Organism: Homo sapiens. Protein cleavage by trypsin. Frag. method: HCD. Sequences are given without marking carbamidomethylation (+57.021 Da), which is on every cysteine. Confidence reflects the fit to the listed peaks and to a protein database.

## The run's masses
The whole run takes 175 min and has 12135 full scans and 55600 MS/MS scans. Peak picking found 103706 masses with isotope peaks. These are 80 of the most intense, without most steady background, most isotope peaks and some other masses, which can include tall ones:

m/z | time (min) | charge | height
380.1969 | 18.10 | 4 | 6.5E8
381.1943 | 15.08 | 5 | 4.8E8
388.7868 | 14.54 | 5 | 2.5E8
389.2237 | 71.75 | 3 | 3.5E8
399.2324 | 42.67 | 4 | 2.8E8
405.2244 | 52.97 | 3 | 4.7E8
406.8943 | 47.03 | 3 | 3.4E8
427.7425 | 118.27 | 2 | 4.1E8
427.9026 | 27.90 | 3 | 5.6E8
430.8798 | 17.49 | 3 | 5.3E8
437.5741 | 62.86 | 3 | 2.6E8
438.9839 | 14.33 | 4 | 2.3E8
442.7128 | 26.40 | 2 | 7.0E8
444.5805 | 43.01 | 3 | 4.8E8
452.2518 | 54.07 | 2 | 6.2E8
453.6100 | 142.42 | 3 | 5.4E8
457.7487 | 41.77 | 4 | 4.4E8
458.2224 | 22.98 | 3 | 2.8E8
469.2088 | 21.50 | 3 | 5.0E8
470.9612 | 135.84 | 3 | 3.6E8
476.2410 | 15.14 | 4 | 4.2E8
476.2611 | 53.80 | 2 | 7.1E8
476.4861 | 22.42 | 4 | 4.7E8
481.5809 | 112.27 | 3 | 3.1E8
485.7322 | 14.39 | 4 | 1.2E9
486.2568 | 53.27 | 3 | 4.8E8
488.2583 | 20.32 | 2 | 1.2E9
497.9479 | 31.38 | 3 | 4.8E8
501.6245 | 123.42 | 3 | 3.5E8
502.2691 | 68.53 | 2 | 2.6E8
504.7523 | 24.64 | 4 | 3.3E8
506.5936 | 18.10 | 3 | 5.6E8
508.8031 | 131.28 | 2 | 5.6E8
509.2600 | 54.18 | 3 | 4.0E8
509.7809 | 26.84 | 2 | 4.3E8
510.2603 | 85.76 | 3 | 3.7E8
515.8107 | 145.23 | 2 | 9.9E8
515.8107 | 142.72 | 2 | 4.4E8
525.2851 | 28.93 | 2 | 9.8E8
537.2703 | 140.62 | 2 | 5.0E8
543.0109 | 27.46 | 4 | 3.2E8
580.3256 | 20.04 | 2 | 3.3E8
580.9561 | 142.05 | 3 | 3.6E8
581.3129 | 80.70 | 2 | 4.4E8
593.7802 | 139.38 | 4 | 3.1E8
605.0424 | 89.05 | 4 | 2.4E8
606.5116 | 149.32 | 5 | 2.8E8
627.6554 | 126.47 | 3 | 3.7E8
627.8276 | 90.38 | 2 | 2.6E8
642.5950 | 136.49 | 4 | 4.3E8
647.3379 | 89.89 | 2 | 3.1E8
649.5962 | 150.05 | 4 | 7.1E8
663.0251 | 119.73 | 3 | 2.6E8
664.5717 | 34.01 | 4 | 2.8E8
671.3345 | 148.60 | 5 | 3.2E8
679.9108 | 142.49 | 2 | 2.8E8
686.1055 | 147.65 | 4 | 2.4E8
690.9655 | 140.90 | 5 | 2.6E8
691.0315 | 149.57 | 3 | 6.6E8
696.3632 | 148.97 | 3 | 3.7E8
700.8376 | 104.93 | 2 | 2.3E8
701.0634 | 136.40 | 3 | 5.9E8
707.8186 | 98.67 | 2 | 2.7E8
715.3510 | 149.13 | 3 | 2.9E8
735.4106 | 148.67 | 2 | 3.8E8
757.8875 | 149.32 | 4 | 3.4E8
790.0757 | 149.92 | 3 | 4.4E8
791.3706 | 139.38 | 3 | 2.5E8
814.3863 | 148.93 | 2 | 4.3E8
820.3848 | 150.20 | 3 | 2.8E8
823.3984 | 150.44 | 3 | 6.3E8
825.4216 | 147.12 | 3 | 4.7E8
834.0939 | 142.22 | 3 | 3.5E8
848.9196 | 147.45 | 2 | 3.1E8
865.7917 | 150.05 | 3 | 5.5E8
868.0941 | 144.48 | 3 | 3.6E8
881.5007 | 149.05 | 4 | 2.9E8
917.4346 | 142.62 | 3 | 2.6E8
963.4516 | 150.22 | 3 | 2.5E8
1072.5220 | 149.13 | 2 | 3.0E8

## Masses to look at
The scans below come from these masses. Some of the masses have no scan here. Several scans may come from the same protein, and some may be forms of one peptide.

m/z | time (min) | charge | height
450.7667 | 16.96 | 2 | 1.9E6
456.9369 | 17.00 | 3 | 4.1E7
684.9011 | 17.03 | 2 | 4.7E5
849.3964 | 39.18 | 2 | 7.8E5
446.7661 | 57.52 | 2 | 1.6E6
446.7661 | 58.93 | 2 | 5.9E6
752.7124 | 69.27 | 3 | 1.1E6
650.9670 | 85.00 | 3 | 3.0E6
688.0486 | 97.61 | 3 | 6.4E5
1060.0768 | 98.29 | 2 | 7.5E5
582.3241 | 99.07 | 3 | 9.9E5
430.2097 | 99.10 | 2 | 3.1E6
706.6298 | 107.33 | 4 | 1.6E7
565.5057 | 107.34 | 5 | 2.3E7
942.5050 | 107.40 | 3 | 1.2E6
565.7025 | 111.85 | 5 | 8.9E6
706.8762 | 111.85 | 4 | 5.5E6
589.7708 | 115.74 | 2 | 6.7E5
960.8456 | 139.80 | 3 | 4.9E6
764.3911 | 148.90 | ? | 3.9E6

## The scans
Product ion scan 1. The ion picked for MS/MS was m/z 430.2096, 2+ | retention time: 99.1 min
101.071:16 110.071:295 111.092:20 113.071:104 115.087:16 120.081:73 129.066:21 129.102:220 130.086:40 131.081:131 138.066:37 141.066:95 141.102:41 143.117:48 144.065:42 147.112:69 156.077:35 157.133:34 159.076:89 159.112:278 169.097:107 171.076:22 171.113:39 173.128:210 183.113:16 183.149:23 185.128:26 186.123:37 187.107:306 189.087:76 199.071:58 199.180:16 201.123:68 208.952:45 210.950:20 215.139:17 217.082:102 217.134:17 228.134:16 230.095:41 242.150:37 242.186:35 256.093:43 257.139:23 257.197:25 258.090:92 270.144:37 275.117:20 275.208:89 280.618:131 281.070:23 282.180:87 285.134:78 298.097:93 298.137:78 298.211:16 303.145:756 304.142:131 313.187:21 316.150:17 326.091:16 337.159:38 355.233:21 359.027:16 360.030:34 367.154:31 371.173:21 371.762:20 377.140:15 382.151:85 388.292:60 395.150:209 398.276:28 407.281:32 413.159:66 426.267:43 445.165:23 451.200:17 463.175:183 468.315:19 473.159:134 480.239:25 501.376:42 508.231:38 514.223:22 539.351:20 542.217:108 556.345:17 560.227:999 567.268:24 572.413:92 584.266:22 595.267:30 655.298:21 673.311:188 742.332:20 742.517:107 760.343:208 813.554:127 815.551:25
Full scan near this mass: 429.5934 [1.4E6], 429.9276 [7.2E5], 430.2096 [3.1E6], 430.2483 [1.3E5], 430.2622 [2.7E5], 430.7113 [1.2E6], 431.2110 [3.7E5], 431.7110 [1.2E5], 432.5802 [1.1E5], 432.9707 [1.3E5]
Best match: VSLPCHF (confident, 98%)
Labelled peaks: 110.071 (imm(H)), 120.081 (imm(F)), 159.112 (a2), 169.097 (b2-H2O), 173.128 (int(SL-CO)), 183.113 (int(SL-H2O)), 187.107 (b2), 201.123 (int(SL)), 230.095 (int(PC-CO)), 258.090 (int(PC)), 280.618 (y4^2+), 282.180 (b3-H2O), 285.134 (y2-H2O), 298.097 (int(CH)), 303.145 (y2), 337.159 (y5^2+), 371.173 (int(LPC)), 395.150 (int(PCH)), 445.165 (y3-H2O), 463.175 (y3), 508.231 (int(LPCH)), 542.217 (y4-H2O), 560.227 (y4), 673.311 (y5), 742.332 (y6-H2O), 760.343 (y6)

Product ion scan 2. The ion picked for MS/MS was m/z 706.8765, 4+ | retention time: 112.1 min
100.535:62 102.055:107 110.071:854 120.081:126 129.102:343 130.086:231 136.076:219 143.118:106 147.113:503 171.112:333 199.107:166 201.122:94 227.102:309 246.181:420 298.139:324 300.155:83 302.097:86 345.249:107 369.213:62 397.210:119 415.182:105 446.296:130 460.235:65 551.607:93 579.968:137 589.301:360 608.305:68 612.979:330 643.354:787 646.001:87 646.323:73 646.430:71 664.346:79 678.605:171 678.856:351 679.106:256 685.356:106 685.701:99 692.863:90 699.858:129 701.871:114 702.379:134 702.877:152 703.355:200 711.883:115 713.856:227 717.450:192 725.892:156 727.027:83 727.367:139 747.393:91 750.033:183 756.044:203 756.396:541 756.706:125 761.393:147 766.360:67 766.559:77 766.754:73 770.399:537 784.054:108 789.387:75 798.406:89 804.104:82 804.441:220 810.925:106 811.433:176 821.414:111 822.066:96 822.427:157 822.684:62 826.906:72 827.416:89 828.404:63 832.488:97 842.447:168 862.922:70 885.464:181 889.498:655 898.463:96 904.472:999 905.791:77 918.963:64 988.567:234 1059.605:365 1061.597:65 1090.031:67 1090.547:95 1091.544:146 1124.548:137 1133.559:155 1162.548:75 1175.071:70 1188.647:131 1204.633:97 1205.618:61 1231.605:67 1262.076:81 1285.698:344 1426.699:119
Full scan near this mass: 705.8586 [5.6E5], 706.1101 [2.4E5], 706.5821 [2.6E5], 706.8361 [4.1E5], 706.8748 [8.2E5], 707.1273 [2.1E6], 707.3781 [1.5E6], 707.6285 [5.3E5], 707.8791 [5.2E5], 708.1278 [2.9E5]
Best match: IGQ[Deamidated]DYKGRVSVPTHPEAVGDASLTVVK (confident, 98%)
Labelled peaks: 102.055 (imm(E)), 110.071 (imm(H)), 129.102 (y1-H2O), 130.086 (y1-NH3), 136.076 (imm(Y)), 143.118 (a2), 147.113 (y1), 171.112 (b2), 199.107 (int(PT)), 201.122 (int(SL)), 227.102 (int(PE)), 246.181 (y2), 298.139 (int(PEA)), 300.155 (b3), 302.097 (int(GQ[Deamidated]D)), 345.249 (y3), 397.210 (int(PEAV)), 415.182 (b4), 446.296 (y4), 460.235 (b8^2+), 589.301 (b16^3+), 612.979 (b17^3+), 643.354 (y13^2+), 646.001 (b18^3+), 664.346 (y25^4+), 678.605 (y26^4+), 678.856 (y26^4+ isotope), 679.106 (y26^4+ 2nd isotope), 692.863 (b13-H2O^2+), 701.871 (b13^2+), 702.379 (prec-H2O^4+), 702.877 (y14-H2O^2+), 703.355 (b20^3+), 711.883 (y14^2+), 717.450 (y7), 727.027 (b21^3+), 727.367 (b21^3+ isotope), 756.044 (b22^3+), 761.393 (b14-H2O^2+), 770.399 (b14^2+), 804.104 (y23^3+), 804.441 (y23^3+ isotope), 810.925 (y16^2+), 811.433 (y16^2+ isotope), 827.416 (b24^3+), 842.447 (y24^3+), 885.464 (y25^3+), 889.498 (y9), 904.472 (y26^3+), 918.963 (b17^2+), 988.567 (y10), 1059.605 (y11), 1124.548 (b22-H2O^2+), 1133.559 (b22^2+), 1188.647 (y12), 1204.633 (b11), 1285.698 (y13)

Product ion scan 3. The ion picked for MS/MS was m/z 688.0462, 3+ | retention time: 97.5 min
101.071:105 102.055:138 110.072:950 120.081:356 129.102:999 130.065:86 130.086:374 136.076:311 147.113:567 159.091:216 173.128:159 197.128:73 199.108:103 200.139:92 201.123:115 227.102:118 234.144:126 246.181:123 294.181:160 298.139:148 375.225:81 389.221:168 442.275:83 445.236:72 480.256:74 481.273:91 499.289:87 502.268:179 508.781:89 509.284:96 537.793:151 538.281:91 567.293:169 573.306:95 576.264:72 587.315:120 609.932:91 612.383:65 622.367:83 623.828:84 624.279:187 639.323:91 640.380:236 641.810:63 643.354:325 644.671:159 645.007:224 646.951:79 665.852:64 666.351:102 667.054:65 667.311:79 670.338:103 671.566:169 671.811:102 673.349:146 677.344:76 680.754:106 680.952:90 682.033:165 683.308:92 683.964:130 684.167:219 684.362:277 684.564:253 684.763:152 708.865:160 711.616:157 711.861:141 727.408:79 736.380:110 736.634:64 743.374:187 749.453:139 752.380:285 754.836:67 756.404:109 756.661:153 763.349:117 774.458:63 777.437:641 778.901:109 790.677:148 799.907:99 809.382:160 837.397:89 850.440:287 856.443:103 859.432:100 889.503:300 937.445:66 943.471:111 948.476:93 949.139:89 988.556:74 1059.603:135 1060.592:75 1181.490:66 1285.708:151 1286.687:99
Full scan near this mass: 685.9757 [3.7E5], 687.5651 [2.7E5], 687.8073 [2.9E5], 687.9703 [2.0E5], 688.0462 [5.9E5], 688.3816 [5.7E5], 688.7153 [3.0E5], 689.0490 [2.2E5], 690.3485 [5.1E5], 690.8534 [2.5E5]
Relative to scan 2, this peptide measures about 762.36 Da lighter. Recurring here: that scan's y1, y2, y9, y10, y11, y13 and y13^2+. Moved by the same mass, divided by the ion's charge: scan 2's b11 to 442.275 (b4 here), b14^2+ to 389.221 (b7^2+ here), b17^2+ to 537.793 (b10^2+ here), b22^2+ to 752.380 (b15^2+ here).
Best match: RVSVPTHPEAVGDASLTVVK (confident, 99%)
Labelled peaks: 102.055 (imm(E)), 110.072 (imm(H)), 120.081 (b2-NH3^2+), 129.102 (y1-H2O), 130.086 (y1-NH3), 147.113 (y1), 173.128 (y3^2+), 197.128 (int(VP)), 199.108 (int(PT)), 201.123 (int(SL)), 227.102 (int(PE)), 246.181 (y2), 298.139 (int(PEA)), 389.221 (b7^2+), 442.275 (b4), 502.268 (b9^2+), 537.793 (b10^2+), 587.315 (b11^2+), 612.383 (a6), 622.367 (b6-H2O), 640.380 (b6), 643.354 (y13^2+), 673.349 (b13^2+), 708.865 (b14^2+), 743.374 (b15-H2O^2+), 752.380 (b15^2+), 777.437 (b7), 799.907 (b16-H2O^2+), 850.440 (b17-H2O^2+), 889.503 (y9), 988.556 (y10), 1059.603 (y11), 1285.708 (y13)

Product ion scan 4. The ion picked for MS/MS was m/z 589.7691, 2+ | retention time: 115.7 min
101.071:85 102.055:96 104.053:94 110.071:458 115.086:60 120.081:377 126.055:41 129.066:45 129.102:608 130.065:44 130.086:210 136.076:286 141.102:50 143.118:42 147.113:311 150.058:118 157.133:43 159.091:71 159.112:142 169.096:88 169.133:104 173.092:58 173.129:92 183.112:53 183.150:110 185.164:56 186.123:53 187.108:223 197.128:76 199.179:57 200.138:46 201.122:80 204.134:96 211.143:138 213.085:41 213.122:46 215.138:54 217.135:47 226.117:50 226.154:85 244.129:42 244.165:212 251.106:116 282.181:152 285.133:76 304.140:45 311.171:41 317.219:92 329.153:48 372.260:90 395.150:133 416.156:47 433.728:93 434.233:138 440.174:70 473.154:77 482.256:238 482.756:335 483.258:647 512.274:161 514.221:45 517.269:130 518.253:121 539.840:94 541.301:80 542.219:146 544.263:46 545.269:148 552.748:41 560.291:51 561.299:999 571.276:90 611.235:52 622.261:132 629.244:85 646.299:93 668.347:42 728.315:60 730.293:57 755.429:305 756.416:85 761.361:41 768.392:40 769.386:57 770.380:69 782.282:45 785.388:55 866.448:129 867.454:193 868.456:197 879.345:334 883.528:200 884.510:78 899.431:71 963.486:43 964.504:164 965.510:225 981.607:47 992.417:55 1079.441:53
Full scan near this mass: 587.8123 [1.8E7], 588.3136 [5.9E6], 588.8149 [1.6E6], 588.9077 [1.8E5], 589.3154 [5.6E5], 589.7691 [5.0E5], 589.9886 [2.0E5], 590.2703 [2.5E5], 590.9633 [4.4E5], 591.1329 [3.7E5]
Against scan 1, the neutral mass is about 319.12 Da heavier. Recurring here: scan 1's b2. Moved by the same mass, divided by the ion's charge: scan 1's y2 to 622.261 (y5 here), y3 to 782.282 (y6 here), y4 to 879.345 (y7 here), y4^2+ to 440.174 (y7^2+ here), y5 to 992.417 (y8 here).
Best match: VSLPCHFSTM (probable, 85%) / another sequence or form (unlikely, 15%)
Labelled peaks: 104.053 (imm(M)), 110.071 (imm(H)), 120.081 (imm(F)), 150.058 (y1), 159.112 (a2), 169.096 (b2-H2O), 187.108 (b2), 251.106 (y2), 282.181 (b3-H2O), 440.174 (y7^2+), 622.261 (y5), 782.282 (y6), 879.345 (y7), 992.417 (y8), 1079.441 (y9)

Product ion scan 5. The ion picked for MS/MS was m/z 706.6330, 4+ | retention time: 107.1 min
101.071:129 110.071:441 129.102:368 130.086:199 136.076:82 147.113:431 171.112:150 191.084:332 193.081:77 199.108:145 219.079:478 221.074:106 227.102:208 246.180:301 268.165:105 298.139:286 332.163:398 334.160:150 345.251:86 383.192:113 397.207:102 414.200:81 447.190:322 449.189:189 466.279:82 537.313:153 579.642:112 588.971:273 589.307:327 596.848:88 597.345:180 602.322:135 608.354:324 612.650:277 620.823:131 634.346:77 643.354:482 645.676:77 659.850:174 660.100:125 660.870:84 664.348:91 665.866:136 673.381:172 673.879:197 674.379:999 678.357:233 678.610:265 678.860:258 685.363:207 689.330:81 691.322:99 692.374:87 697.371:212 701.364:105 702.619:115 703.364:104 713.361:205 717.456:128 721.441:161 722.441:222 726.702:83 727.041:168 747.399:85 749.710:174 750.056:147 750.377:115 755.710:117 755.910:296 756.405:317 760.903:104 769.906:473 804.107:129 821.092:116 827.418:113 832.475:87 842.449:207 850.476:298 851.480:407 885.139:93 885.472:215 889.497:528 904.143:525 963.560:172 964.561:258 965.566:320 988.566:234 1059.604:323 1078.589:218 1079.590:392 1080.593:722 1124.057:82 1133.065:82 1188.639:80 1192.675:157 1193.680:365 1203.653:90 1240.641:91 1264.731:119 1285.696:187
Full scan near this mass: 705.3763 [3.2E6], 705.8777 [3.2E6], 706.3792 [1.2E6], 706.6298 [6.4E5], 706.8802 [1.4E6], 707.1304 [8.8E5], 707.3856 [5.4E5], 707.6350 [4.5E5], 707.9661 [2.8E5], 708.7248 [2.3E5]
Compared with scan 2, this peptide measures about 0.97 Da lighter. Recurring here: scan 2's y9, y10, y11, y12, y13, y13^2+, y23^3+ and y24^3+. Shifted by that mass, divided by the ion's charge: scan 2's b4 to 414.200, b11 to 1203.653, b14^2+ to 769.906, b16^3+ to 588.971, b17^3+ to 612.650.
Best match: IGQDYKGRVSVPTHPEAVGDASLTVVK (confident, 99%)
Labelled peaks: 101.071 (imm(Q)), 110.071 (imm(H)), 129.102 (y1-H2O), 130.086 (y1-NH3), 136.076 (imm(Y)), 147.113 (y1), 171.112 (b2), 246.180 (y2), 298.139 (int(PEA)), 345.251 (y3), 397.207 (int(PEAV)), 414.200 (b4), 588.971 (b16^3+), 589.307 (b16^3+ isotope), 602.322 (b11^2+), 612.650 (b17^3+), 634.346 (y13-H2O^2+), 643.354 (y13^2+), 645.676 (b18^3+), 678.357 (y26^4+), 678.610 (y26^4+ isotope), 678.860 (y26^4+ 2nd isotope), 692.374 (b13-H2O^2+), 703.364 (y14-NH3^2+), 717.456 (y7), 726.702 (b21^3+), 727.041 (b21^3+ isotope), 755.710 (b22^3+), 760.903 (b14-H2O^2+), 769.906 (b14^2+), 804.107 (y23^3+), 832.475 (y8), 842.449 (y24^3+), 885.139 (y25^3+), 885.472 (y25^3+ isotope), 889.497 (y9), 904.143 (y26^3+), 988.566 (y10), 1059.604 (y11), 1124.057 (b22-H2O^2+), 1133.065 (b22^2+), 1188.639 (y12), 1203.653 (b11), 1285.696 (y13)
Probable co-eluting peptide: M[Oxidation]ALDIEIAAYRK [z=2] - 219.079 (b2), 332.163 (b3), 447.190 (b4), 466.279 (y3), 537.313 (y4), 608.354 (y5), 850.476 (y7), 963.560 (y8), 1078.589 (y9)

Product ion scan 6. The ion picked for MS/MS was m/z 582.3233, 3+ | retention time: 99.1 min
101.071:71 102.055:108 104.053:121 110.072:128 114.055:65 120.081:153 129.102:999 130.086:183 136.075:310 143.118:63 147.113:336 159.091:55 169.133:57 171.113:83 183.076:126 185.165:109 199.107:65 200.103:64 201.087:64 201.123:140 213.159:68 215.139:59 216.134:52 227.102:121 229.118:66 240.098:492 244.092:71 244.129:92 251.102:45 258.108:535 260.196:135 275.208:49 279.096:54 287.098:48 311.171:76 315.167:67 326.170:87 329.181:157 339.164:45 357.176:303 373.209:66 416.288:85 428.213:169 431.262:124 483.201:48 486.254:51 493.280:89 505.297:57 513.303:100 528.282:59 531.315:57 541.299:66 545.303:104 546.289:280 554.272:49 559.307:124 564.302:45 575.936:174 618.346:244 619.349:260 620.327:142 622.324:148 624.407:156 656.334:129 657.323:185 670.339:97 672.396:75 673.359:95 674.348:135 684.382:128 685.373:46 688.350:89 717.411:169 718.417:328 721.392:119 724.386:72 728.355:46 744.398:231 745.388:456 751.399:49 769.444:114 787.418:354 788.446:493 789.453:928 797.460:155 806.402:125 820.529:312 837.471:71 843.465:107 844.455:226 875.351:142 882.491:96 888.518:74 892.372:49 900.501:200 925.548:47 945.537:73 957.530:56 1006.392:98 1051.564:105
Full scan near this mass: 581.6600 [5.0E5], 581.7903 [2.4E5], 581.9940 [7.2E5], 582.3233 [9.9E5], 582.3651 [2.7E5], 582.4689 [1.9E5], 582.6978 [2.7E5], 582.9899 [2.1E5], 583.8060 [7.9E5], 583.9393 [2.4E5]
Best match: DLKETTVLVAQN[Deamidated]GNIK at M+1 (probable, 85%) / another sequence or form (unlikely, 15%)
Labelled peaks: 101.071 (imm(Q)), 102.055 (imm(E)), 129.102 (y1-H2O), 130.086 (y1-NH3), 147.113 (y1), 201.123 (a2), 216.134 (y4^2+), 229.118 (b2), 260.196 (y2), 287.098 (int(N[Deamidated]GN)), 431.262 (y4), 486.254 (b4), 546.289 (y5), 657.323 (y6-NH3), 670.339 (b6-H2O), 674.348 (y6), 685.373 (y13-H2O^2+), 688.350 (b6), 728.355 (y7-NH3), 745.388 (y7), 787.418 (b7), 844.455 (y8), 882.491 (b8-H2O), 900.501 (b8), 957.530 (y9)

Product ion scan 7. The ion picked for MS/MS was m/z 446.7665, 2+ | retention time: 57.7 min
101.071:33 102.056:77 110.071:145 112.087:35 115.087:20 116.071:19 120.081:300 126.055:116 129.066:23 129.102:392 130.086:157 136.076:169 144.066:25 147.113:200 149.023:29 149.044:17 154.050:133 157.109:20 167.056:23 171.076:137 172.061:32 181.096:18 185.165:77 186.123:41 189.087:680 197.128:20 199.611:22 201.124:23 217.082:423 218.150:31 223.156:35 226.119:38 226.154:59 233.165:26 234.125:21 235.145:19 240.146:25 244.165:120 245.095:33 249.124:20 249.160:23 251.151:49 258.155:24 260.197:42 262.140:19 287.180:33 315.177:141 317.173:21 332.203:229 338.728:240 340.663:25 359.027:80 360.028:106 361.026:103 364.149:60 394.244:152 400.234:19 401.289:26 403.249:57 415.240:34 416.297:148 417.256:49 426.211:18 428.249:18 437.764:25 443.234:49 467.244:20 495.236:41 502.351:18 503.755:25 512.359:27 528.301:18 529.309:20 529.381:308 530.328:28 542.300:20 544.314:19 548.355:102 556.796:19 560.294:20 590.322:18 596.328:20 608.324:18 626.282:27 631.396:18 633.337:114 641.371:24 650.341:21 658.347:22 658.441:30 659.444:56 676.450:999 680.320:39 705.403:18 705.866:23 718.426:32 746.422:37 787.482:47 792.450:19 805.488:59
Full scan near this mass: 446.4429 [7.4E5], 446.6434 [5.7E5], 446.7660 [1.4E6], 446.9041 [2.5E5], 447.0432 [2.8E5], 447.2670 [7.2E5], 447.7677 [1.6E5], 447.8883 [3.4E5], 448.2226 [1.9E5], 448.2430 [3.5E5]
Best match: SEFLRIK (confident, 99%)
Labelled peaks: 102.056 (imm(E)), 112.087 (imm(R-NH3)), 120.081 (imm(F)), 129.102 (y1-H2O), 130.086 (y1-NH3), 147.113 (y1), 189.087 (a2), 217.082 (b2), 260.197 (y2), 317.173 (b5^2+), 338.728 (y5^2+), 364.149 (b3), 394.244 (y6-H2O^2+), 403.249 (y6^2+), 416.297 (y3), 437.764 (prec-H2O^2+), 512.359 (y4-NH3), 529.381 (y4), 633.337 (b5), 676.450 (y5), 718.426 (a6), 746.422 (b6), 787.482 (y6-H2O), 805.488 (y6)

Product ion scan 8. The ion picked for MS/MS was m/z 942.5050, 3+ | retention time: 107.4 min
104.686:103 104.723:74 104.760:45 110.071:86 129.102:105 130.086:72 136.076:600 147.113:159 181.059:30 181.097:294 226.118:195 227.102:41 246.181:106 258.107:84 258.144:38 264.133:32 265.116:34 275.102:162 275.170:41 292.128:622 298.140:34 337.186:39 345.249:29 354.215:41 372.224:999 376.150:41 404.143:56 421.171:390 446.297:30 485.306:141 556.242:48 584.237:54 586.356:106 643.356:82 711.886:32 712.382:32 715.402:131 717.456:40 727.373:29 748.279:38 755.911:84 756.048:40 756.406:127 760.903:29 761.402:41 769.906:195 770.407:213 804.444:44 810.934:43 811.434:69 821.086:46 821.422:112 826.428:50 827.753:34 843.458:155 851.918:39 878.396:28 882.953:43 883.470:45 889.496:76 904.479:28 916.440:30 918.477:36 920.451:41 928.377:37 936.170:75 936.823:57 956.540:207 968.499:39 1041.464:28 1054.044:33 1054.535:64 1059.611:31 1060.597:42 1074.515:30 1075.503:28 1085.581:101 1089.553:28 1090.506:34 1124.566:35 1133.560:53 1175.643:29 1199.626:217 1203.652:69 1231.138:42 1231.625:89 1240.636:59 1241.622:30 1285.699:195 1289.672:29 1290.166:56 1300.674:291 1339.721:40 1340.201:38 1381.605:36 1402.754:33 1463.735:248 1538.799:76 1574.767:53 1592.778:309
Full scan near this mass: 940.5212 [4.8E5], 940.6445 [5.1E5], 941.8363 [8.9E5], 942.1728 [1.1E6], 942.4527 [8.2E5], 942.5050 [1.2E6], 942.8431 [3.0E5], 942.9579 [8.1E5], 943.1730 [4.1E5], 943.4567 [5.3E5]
Best match: IGQDYKGRVSVPTHPEAVGDASLTVVK at M+2 (probable, 90%)
Labelled peaks: 110.071 (imm(H)), 129.102 (y1-H2O), 130.086 (y1-NH3), 136.076 (imm(Y)), 147.113 (y1), 246.181 (y2), 298.140 (int(PEA)), 345.249 (y3), 446.297 (y4), 643.356 (y13^2+), 711.886 (y14^2+), 712.382 (y14^2+ isotope), 717.456 (y7), 760.903 (b14-H2O^2+), 761.402 (b14-NH3^2+), 769.906 (b14^2+), 770.407 (b14^2+ isotope), 810.934 (y16^2+), 811.434 (y16^2+ isotope), 882.953 (b16^2+), 889.496 (y9), 918.477 (b8), 936.170 (prec-NH3^3+), 1054.044 (b20^2+), 1059.611 (y11), 1089.553 (b21^2+), 1124.566 (b22-NH3^2+), 1203.652 (b11), 1231.138 (b24-H2O^2+), 1231.625 (b24-NH3^2+), 1285.699 (y13), 1289.672 (b25^2+), 1290.166 (b25^2+ isotope), 1538.799 (b14)

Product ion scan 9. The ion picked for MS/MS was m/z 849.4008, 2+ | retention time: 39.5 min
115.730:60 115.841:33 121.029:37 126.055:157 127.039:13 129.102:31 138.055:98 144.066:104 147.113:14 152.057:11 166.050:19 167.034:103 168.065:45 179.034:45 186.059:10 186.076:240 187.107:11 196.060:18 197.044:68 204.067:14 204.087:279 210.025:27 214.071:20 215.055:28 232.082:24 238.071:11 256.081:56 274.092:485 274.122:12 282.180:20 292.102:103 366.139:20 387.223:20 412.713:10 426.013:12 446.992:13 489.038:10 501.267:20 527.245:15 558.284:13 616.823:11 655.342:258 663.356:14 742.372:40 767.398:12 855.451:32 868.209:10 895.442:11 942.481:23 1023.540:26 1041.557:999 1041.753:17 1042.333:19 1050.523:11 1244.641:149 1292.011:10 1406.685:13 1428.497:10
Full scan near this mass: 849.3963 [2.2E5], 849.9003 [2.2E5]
Best match: VSLSPGPEQK, carrying O-linked sugar of composition HexNAc1Hex1NeuAc1 (+656.228 Da) at an undetermined site (probable, 90%)
Labelled peaks: 129.102 (y1-H2O), 138.055 (ox HexNAc fragment), 144.066 (ox HexNAc fragment), 147.113 (y1), 168.065 (ox HexNAc-2H2O), 186.076 (ox HexNAc-H2O), 187.107 (b2), 204.087 (ox HexNAc), 274.092 (ox NeuAc-H2O), 282.180 (b3-H2O), 292.102 (ox NeuAc), 366.139 (ox HexHexNAc), 387.223 (b4), 501.267 (y4), 558.284 (y5), 655.342 (y6), 742.372 (y7), 767.398 (b8), 855.451 (y8), 895.442 (b9), 942.481 (y9), 1041.557 (Y0), 1244.641 (Y1)

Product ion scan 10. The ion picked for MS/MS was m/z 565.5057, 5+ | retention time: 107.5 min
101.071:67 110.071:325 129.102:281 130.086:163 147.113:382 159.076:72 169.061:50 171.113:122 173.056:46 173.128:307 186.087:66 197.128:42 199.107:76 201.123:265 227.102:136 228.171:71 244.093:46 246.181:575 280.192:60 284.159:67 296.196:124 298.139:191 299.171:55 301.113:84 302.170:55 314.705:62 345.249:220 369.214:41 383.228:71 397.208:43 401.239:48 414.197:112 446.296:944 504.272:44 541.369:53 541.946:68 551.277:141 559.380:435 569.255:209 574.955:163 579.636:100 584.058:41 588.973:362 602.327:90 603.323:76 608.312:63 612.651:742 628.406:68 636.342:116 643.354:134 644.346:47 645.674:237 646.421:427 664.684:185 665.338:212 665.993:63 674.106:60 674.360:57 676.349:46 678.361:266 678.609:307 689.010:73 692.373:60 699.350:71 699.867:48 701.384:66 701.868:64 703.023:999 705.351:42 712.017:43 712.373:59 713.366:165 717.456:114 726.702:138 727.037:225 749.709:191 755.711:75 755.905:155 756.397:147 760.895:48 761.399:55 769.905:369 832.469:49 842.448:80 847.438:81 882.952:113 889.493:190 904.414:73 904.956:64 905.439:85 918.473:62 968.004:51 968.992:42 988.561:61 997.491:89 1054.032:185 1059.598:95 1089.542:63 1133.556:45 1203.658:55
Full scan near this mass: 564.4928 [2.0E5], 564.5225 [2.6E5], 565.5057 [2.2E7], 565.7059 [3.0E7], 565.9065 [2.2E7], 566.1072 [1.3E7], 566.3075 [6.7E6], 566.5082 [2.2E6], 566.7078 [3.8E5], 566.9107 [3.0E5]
The same neutral mass as scan 5, in a different charge state and at about the same time. Shared peaks include that scan's y3, y7, y8, y9, y10, y11, y13^2+ and y24^3+.
Best match: IGQDYKGRVSVPTHPEAVGDASLTVVK (confident, 99%)
Labelled peaks: 101.071 (imm(Q)), 110.071 (imm(H)), 129.102 (y1-H2O), 130.086 (y1-NH3), 147.113 (y1), 159.076 (int(AS)), 171.113 (b2), 173.056 (int(GD)), 173.128 (y3^2+), 186.087 (int(GQ)), 197.128 (int(VP)), 199.107 (int(PT)), 201.123 (int(SL)), 227.102 (int(PE)), 228.171 (y2-H2O), 244.093 (int(QD)), 246.181 (y2), 280.192 (y5^2+), 284.159 (int(SVP)), 298.139 (int(PEA)), 299.171 (b3), 301.113 (int(GQD)), 302.170 (int(SLT)), 314.705 (y6-H2O^2+), 345.249 (y3), 383.228 (int(VSVP)), 397.208 (int(PEAV)), 401.239 (int(SLTV)), 414.197 (b4), 446.296 (y4), 541.369 (y5-H2O), 559.380 (y5), 569.255 (int(PEAVGD)), 588.973 (b16^3+), 602.327 (b11^2+), 612.651 (b17^3+), 628.406 (y6-H2O), 643.354 (y13^2+), 645.674 (b18^3+), 664.684 (b19^3+), 692.373 (b13-H2O^2+), 701.384 (b13^2+), 703.023 (b20^3+), 705.351 (b6), 717.456 (y7), 726.702 (b21^3+), 727.037 (b21^3+ isotope), 755.711 (b22^3+), 760.895 (b14-H2O^2+), 761.399 (b14-NH3^2+), 769.905 (b14^2+), 832.469 (y8), 842.448 (y24^3+), 882.952 (b16^2+), 889.493 (y9), 918.473 (b8), 968.004 (b18^2+), 988.561 (y10), 1054.032 (b20^2+), 1059.598 (y11), 1089.542 (b21^2+), 1203.658 (b11)

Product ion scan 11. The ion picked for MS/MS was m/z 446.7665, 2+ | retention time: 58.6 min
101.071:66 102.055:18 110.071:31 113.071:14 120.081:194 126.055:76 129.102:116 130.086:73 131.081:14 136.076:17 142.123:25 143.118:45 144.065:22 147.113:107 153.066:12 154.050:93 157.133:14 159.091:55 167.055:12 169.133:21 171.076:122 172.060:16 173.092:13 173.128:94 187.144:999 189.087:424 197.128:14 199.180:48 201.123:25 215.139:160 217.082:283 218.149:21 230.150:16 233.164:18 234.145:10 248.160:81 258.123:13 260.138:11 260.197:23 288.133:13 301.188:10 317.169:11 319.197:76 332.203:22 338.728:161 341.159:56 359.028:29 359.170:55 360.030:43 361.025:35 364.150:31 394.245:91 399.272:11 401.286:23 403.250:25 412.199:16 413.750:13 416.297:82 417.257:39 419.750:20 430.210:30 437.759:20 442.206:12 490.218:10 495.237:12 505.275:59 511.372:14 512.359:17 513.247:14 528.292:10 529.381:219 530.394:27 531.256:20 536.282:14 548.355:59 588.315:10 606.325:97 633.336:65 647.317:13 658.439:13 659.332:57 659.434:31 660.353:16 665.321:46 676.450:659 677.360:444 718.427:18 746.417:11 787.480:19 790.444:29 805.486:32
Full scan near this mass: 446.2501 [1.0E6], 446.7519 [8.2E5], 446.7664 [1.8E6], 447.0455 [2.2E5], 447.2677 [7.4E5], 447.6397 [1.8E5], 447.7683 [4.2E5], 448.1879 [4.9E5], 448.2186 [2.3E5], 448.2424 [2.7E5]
The same precursor as scan 7. The peaks in common include that scan's y1, y2, y3, y4, y5, y5^2+, y6 and y6^2+.
Best match: SEFLRIK (confident, 99%)
Labelled peaks: 102.055 (imm(E)), 120.081 (imm(F)), 129.102 (y1-H2O), 130.086 (y1-NH3), 147.113 (y1), 189.087 (a2), 217.082 (b2), 260.197 (y2), 317.169 (b5^2+), 338.728 (y5^2+), 364.150 (b3), 394.245 (y6-H2O^2+), 399.272 (y3-NH3), 403.250 (y6^2+), 416.297 (y3), 417.257 (int(FLR)), 437.759 (prec-H2O^2+), 511.372 (y4-H2O), 512.359 (y4-NH3), 529.381 (y4), 633.336 (b5), 676.450 (y5), 718.427 (a6), 746.417 (b6), 787.480 (y6-H2O), 805.486 (y6)

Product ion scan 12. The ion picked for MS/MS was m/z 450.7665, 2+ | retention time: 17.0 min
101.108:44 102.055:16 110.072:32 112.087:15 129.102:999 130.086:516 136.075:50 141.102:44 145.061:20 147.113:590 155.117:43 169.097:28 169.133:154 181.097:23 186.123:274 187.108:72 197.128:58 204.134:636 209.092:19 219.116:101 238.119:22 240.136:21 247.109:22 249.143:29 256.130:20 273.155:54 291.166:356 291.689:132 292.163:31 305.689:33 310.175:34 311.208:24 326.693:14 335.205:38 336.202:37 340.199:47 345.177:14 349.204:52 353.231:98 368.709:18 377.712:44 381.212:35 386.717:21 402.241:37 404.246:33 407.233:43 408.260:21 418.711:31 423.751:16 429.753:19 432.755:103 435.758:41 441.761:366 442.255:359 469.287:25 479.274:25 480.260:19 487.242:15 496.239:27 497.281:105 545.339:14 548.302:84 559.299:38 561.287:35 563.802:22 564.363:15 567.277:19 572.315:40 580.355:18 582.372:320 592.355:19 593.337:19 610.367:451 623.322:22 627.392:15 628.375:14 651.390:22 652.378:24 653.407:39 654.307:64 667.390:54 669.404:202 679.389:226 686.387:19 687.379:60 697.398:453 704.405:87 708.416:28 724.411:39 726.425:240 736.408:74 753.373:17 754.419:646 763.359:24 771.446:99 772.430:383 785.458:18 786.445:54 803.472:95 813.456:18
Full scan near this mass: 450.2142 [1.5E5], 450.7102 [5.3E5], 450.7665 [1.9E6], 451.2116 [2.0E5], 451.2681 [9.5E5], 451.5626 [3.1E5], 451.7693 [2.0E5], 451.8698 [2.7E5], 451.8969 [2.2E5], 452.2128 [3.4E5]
Best match: PVRGSLSGK (confident, 99%)
Labelled peaks: 101.108 (imm(K)), 112.087 (imm(R-NH3)), 129.102 (y1-H2O), 130.086 (y1-NH3), 145.061 (int(GS)), 147.113 (y1), 169.133 (a2), 186.123 (y2-H2O), 187.108 (y2-NH3), 197.128 (b2), 204.134 (y2), 240.136 (b5-H2O^2+), 249.143 (b5^2+), 273.155 (y3-H2O), 291.166 (y3), 305.689 (b6^2+), 336.202 (b3-NH3), 340.199 (b7-H2O^2+), 345.177 (int(GSLS)), 349.204 (b7^2+), 353.231 (b3), 368.709 (b8-H2O^2+), 377.712 (b8^2+), 402.241 (y8^2+), 404.246 (y4), 441.761 (prec-H2O^2+), 442.255 (prec-NH3^2+), 469.287 (a5), 479.274 (b5-H2O), 480.260 (b5-NH3), 497.281 (b5), 548.302 (y6), 582.372 (a6), 592.355 (b6-H2O), 593.337 (b6-NH3), 610.367 (b6), 669.404 (a7), 679.389 (b7-H2O), 686.387 (y7-H2O), 687.379 (y7-NH3), 697.398 (b7), 704.405 (y7), 726.425 (a8), 736.408 (b8-H2O), 754.419 (b8), 785.458 (y8-H2O), 786.445 (y8-NH3), 803.472 (y8)

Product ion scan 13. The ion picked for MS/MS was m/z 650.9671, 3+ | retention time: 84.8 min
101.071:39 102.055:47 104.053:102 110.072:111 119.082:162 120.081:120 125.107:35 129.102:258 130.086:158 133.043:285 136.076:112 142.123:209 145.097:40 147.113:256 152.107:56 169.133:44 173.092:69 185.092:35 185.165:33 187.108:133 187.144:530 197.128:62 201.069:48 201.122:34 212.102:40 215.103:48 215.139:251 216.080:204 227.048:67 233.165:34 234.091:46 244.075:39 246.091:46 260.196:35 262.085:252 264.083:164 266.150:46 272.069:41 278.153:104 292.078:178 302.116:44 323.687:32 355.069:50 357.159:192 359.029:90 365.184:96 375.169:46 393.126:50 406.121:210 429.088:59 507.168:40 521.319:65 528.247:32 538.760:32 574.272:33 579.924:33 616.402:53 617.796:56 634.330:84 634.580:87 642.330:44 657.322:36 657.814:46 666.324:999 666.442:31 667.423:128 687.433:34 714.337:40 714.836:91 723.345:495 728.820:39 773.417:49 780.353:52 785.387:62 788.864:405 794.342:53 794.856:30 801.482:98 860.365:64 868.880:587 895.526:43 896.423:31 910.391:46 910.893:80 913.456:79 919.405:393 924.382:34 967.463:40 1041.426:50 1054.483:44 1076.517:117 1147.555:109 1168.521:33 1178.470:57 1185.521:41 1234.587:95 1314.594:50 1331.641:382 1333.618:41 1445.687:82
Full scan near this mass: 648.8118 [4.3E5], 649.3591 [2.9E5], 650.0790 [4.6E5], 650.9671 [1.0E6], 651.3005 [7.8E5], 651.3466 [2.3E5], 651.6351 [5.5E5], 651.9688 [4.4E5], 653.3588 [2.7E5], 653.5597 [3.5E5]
Best match: ITCMNPSAYQRTYSMK (confident, 99%)
Labelled peaks: 101.071 (imm(Q)), 104.053 (imm(M)), 129.102 (y1-H2O), 130.086 (y1-NH3), 133.043 (imm(C(cam))), 136.076 (imm(Y)), 147.113 (y1), 185.092 (int(PS)), 187.144 (a2), 197.128 (b2-H2O), 212.102 (int(NP)), 215.139 (b2), 234.091 (int(TC-CO)), 244.075 (int(TC-H2O)), 246.091 (int(MN)), 262.085 (int(TC)), 264.083 (int(CM-CO)), 278.153 (y2), 292.078 (int(CM)), 357.159 (b3-H2O), 365.184 (y3), 375.169 (b3), 393.126 (int(TCM)), 406.121 (int(CMN)), 507.168 (int(TCMN)), 528.247 (y4), 538.760 (y8^2+), 617.796 (y10^2+), 657.322 (y11-H2O^2+), 657.814 (y11-NH3^2+), 666.324 (y11^2+), 714.337 (y12-H2O^2+), 714.836 (y12-NH3^2+), 723.345 (y12^2+), 780.353 (y13-NH3^2+), 788.864 (y13^2+), 860.365 (y14-NH3^2+), 868.880 (y14^2+), 896.423 (y7-NH3), 910.391 (y15-H2O^2+), 910.893 (y15-NH3^2+), 913.456 (y7), 919.405 (y15^2+), 1076.517 (y8), 1147.555 (y9), 1234.587 (y10), 1331.641 (y11), 1445.687 (y12)

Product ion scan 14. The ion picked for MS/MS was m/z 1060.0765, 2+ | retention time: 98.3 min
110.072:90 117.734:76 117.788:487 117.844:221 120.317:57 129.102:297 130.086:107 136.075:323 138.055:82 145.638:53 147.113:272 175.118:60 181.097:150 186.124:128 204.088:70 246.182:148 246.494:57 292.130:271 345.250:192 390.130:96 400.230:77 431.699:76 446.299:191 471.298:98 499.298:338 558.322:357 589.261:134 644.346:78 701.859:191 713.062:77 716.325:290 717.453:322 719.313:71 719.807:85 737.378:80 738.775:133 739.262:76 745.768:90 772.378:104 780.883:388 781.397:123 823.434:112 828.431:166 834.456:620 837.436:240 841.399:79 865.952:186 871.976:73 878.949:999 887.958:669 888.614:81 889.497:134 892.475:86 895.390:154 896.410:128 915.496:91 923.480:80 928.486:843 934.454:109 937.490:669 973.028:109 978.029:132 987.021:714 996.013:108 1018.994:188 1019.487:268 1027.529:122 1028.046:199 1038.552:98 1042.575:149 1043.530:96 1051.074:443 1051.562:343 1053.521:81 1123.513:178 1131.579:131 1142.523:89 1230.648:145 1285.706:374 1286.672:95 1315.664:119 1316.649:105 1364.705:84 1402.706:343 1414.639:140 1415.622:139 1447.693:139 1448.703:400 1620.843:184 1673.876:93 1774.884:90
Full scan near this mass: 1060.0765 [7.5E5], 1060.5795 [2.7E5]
Against scan 3, this peptide measures about 57.02 Da heavier. Shared peaks include that scan's y1, y2, y9 and y13. Moved by the same mass, divided by the ion's charge: scan 3's b4 to 499.298 (b5 here), b7 to 834.456 (b8 here), b13^2+ to 701.859 (b14^2+ here), b14^2+ to 737.378 (b15^2+ here), b15^2+ to 780.883 (b16^2+ here).
Best match: GRVSVPTHPEAVGDASLTVVK (confident, 99%)
Labelled peaks: 110.072 (imm(H)), 129.102 (y1-H2O), 130.086 (y1-NH3), 147.113 (y1), 246.182 (y2), 345.250 (y3), 400.230 (b4), 446.299 (y4), 499.298 (b5), 644.346 (b13^2+), 701.859 (b14^2+), 717.453 (y7), 737.378 (b15^2+), 772.378 (b16-NH3^2+), 780.883 (b16^2+), 828.431 (b17-H2O^2+), 834.456 (b8), 837.436 (b17^2+), 878.949 (b18-H2O^2+), 887.958 (b18^2+), 889.497 (y9), 928.486 (b19-H2O^2+), 937.490 (b19^2+), 978.029 (b20-H2O^2+), 987.021 (b20^2+), 1042.575 (y11-NH3), 1043.530 (b10-NH3), 1051.074 (prec-H2O^2+), 1051.562 (prec-NH3^2+), 1131.579 (b11), 1230.648 (b12), 1285.706 (y13), 1402.706 (b14), 1620.843 (y16), 1673.876 (b17), 1774.884 (b18)

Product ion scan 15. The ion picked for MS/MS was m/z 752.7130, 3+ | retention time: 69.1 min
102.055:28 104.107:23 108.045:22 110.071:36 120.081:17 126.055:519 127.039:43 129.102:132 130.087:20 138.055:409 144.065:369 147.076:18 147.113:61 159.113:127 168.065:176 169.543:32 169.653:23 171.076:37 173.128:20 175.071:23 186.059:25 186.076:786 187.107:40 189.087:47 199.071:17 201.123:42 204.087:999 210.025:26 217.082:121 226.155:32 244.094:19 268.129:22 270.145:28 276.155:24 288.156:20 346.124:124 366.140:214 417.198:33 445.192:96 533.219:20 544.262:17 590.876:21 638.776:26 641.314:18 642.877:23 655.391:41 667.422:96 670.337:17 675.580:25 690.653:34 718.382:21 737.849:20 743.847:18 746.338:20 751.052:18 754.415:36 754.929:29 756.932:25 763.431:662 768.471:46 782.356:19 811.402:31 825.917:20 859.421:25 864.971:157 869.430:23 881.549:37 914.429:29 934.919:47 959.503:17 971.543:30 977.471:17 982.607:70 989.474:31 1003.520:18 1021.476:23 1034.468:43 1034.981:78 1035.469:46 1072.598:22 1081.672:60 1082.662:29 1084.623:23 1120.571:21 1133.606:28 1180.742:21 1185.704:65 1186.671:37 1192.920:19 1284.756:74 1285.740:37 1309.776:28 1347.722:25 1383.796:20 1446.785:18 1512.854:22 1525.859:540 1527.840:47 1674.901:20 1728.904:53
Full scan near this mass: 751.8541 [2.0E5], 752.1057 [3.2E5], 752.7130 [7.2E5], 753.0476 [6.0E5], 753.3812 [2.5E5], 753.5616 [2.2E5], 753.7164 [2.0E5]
Best match: TDEVVTLTPRIGPK with O-linked sugar of composition HexNAc2Hex2 (+730.264 Da); the site is not settled (probable, 90%)
Labelled peaks: 102.055 (imm(E)), 129.102 (y1-H2O), 130.087 (y1-NH3), 138.055 (ox HexNAc fragment), 144.065 (ox HexNAc fragment), 147.113 (y1), 168.065 (ox HexNAc-2H2O), 173.128 (int(VT-CO)), 186.076 (ox HexNAc-H2O), 189.087 (a2), 199.071 (b2-H2O), 201.123 (int(VT)), 204.087 (ox HexNAc), 217.082 (b2), 226.155 (y2-H2O), 346.124 (b3), 366.140 (ox HexHexNAc), 417.198 (a4), 445.192 (b4), 544.262 (b5), 590.876 (y11^2+), 655.391 (y12^2+), 667.422 (y6), 763.431 (Y0^2+), 768.471 (y7), 864.971 (Y1^2+), 881.549 (y8), 982.607 (y9), 1081.672 (y10), 1180.742 (y11), 1309.776 (y12), 1525.859 (Y0)

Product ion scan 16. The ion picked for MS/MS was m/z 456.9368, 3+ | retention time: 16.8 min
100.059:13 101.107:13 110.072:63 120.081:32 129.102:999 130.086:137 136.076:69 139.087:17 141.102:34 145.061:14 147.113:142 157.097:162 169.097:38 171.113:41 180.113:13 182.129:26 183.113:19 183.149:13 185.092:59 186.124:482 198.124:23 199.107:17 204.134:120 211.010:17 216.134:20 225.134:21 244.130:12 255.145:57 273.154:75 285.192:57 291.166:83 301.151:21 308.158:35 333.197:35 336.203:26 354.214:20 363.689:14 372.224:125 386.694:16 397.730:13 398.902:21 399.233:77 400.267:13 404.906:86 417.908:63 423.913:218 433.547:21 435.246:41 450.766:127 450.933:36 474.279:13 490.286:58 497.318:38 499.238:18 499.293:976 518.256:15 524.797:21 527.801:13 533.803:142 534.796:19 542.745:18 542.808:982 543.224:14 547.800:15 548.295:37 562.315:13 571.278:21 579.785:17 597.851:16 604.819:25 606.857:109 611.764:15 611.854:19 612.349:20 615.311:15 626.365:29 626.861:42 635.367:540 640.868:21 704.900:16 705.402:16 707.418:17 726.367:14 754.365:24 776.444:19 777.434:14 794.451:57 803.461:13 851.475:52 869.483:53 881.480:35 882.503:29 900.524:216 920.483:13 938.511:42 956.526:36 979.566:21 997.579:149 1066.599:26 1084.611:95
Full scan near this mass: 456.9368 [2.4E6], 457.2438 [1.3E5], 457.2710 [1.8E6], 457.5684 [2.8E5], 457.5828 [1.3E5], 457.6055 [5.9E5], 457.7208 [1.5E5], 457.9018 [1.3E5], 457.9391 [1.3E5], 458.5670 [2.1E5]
Against scan 12, this peptide measures about 468.27 Da heavier. The two peak together, so the shorter may have broken off the longer in the ion source. The peaks in common include scan 12's y1, y2 and y3. Moved by the same mass, divided by the ion's charge: that scan's b8^2+ to 611.854 (b13^2+ here).
Best match: VGKSPPVRGSLSGK (confident, 99%)
Labelled peaks: 101.107 (imm(K)), 129.102 (a2), 130.086 (y1-NH3), 139.087 (b2-H2O), 145.061 (int(GS)), 147.113 (y1), 157.097 (b2), 185.092 (int(SP)), 186.124 (y2-H2O), 198.124 (int(KS-H2O)), 204.134 (y2), 216.134 (int(KS)), 273.154 (y3-H2O), 285.192 (b3), 291.166 (y3), 354.214 (b4-H2O), 372.224 (b4), 404.906 (y12^3+), 423.913 (y13^3+), 450.766 (y9^2+), 450.933 (prec-H2O^3+), 474.279 (b10-H2O^2+), 490.286 (y10-H2O^2+), 499.293 (y10^2+), 533.803 (y11-H2O^2+), 542.808 (y11^2+), 597.851 (y12-H2O^2+), 606.857 (y12^2+), 611.854 (b13^2+), 626.365 (y13-H2O^2+), 626.861 (y13-H2O^2+ isotope), 635.367 (y13^2+), 900.524 (y9), 979.566 (y10-H2O), 997.579 (y10), 1066.599 (y11-H2O), 1084.611 (y11)

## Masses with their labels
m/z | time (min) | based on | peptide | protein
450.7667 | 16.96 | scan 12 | PVRGSLSGK | VCAN
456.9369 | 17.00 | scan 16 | VGKSPPVRGSLSGK | VCAN
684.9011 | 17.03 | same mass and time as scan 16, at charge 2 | VGKSPPVRGSLSGK | VCAN
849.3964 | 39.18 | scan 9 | VSLSPGPEQK and O-linked sugar of composition HexNAc1Hex1NeuAc1 (+656.228 Da), position not fixed by the fragments | VCAN
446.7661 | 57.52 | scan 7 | SEFLRIK | VCAN
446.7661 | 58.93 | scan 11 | SEFLRIK | VCAN
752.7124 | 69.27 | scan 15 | TDEVVTLTPRIGPK plus O-linked sugar of composition HexNAc2Hex2 (+730.264 Da), site not determined | VCAN
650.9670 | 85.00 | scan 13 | ITCMNPSAYQRTYSMK | VCAN
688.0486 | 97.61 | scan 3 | RVSVPTHPEAVGDASLTVVK | VCAN
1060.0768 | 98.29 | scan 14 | GRVSVPTHPEAVGDASLTVVK | VCAN
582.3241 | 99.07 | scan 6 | DLKETTVLVAQN[Deamidated]GNIK at M+1 | VCAN
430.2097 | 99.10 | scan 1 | VSLPCHF | VCAN
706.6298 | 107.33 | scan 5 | IGQDYKGRVSVPTHPEAVGDASLTVVK | VCAN
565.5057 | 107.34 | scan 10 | IGQDYKGRVSVPTHPEAVGDASLTVVK | VCAN
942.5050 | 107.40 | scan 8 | IGQDYKGRVSVPTHPEAVGDASLTVVK at M+2 | VCAN
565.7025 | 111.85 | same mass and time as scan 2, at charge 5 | IGQ[Deamidated]DYKGRVSVPTHPEAVGDASLTVVK | VCAN
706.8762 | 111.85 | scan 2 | IGQ[Deamidated]DYKGRVSVPTHPEAVGDASLTVVK | VCAN
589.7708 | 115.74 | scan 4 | VSLPCHFSTM | VCAN
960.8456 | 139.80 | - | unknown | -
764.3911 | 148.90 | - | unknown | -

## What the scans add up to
- Scans 1, 2, 3, 4, 5, 6, 7, 8, 9, 10, 11, 12, 13, 14, 15 and 16: 12 peptides of Versican core protein (VCAN, P13611). These scans cover residues 26-49, 59-65, 77-119, 1116-1139 and 3350-3365 of its 3396 residues.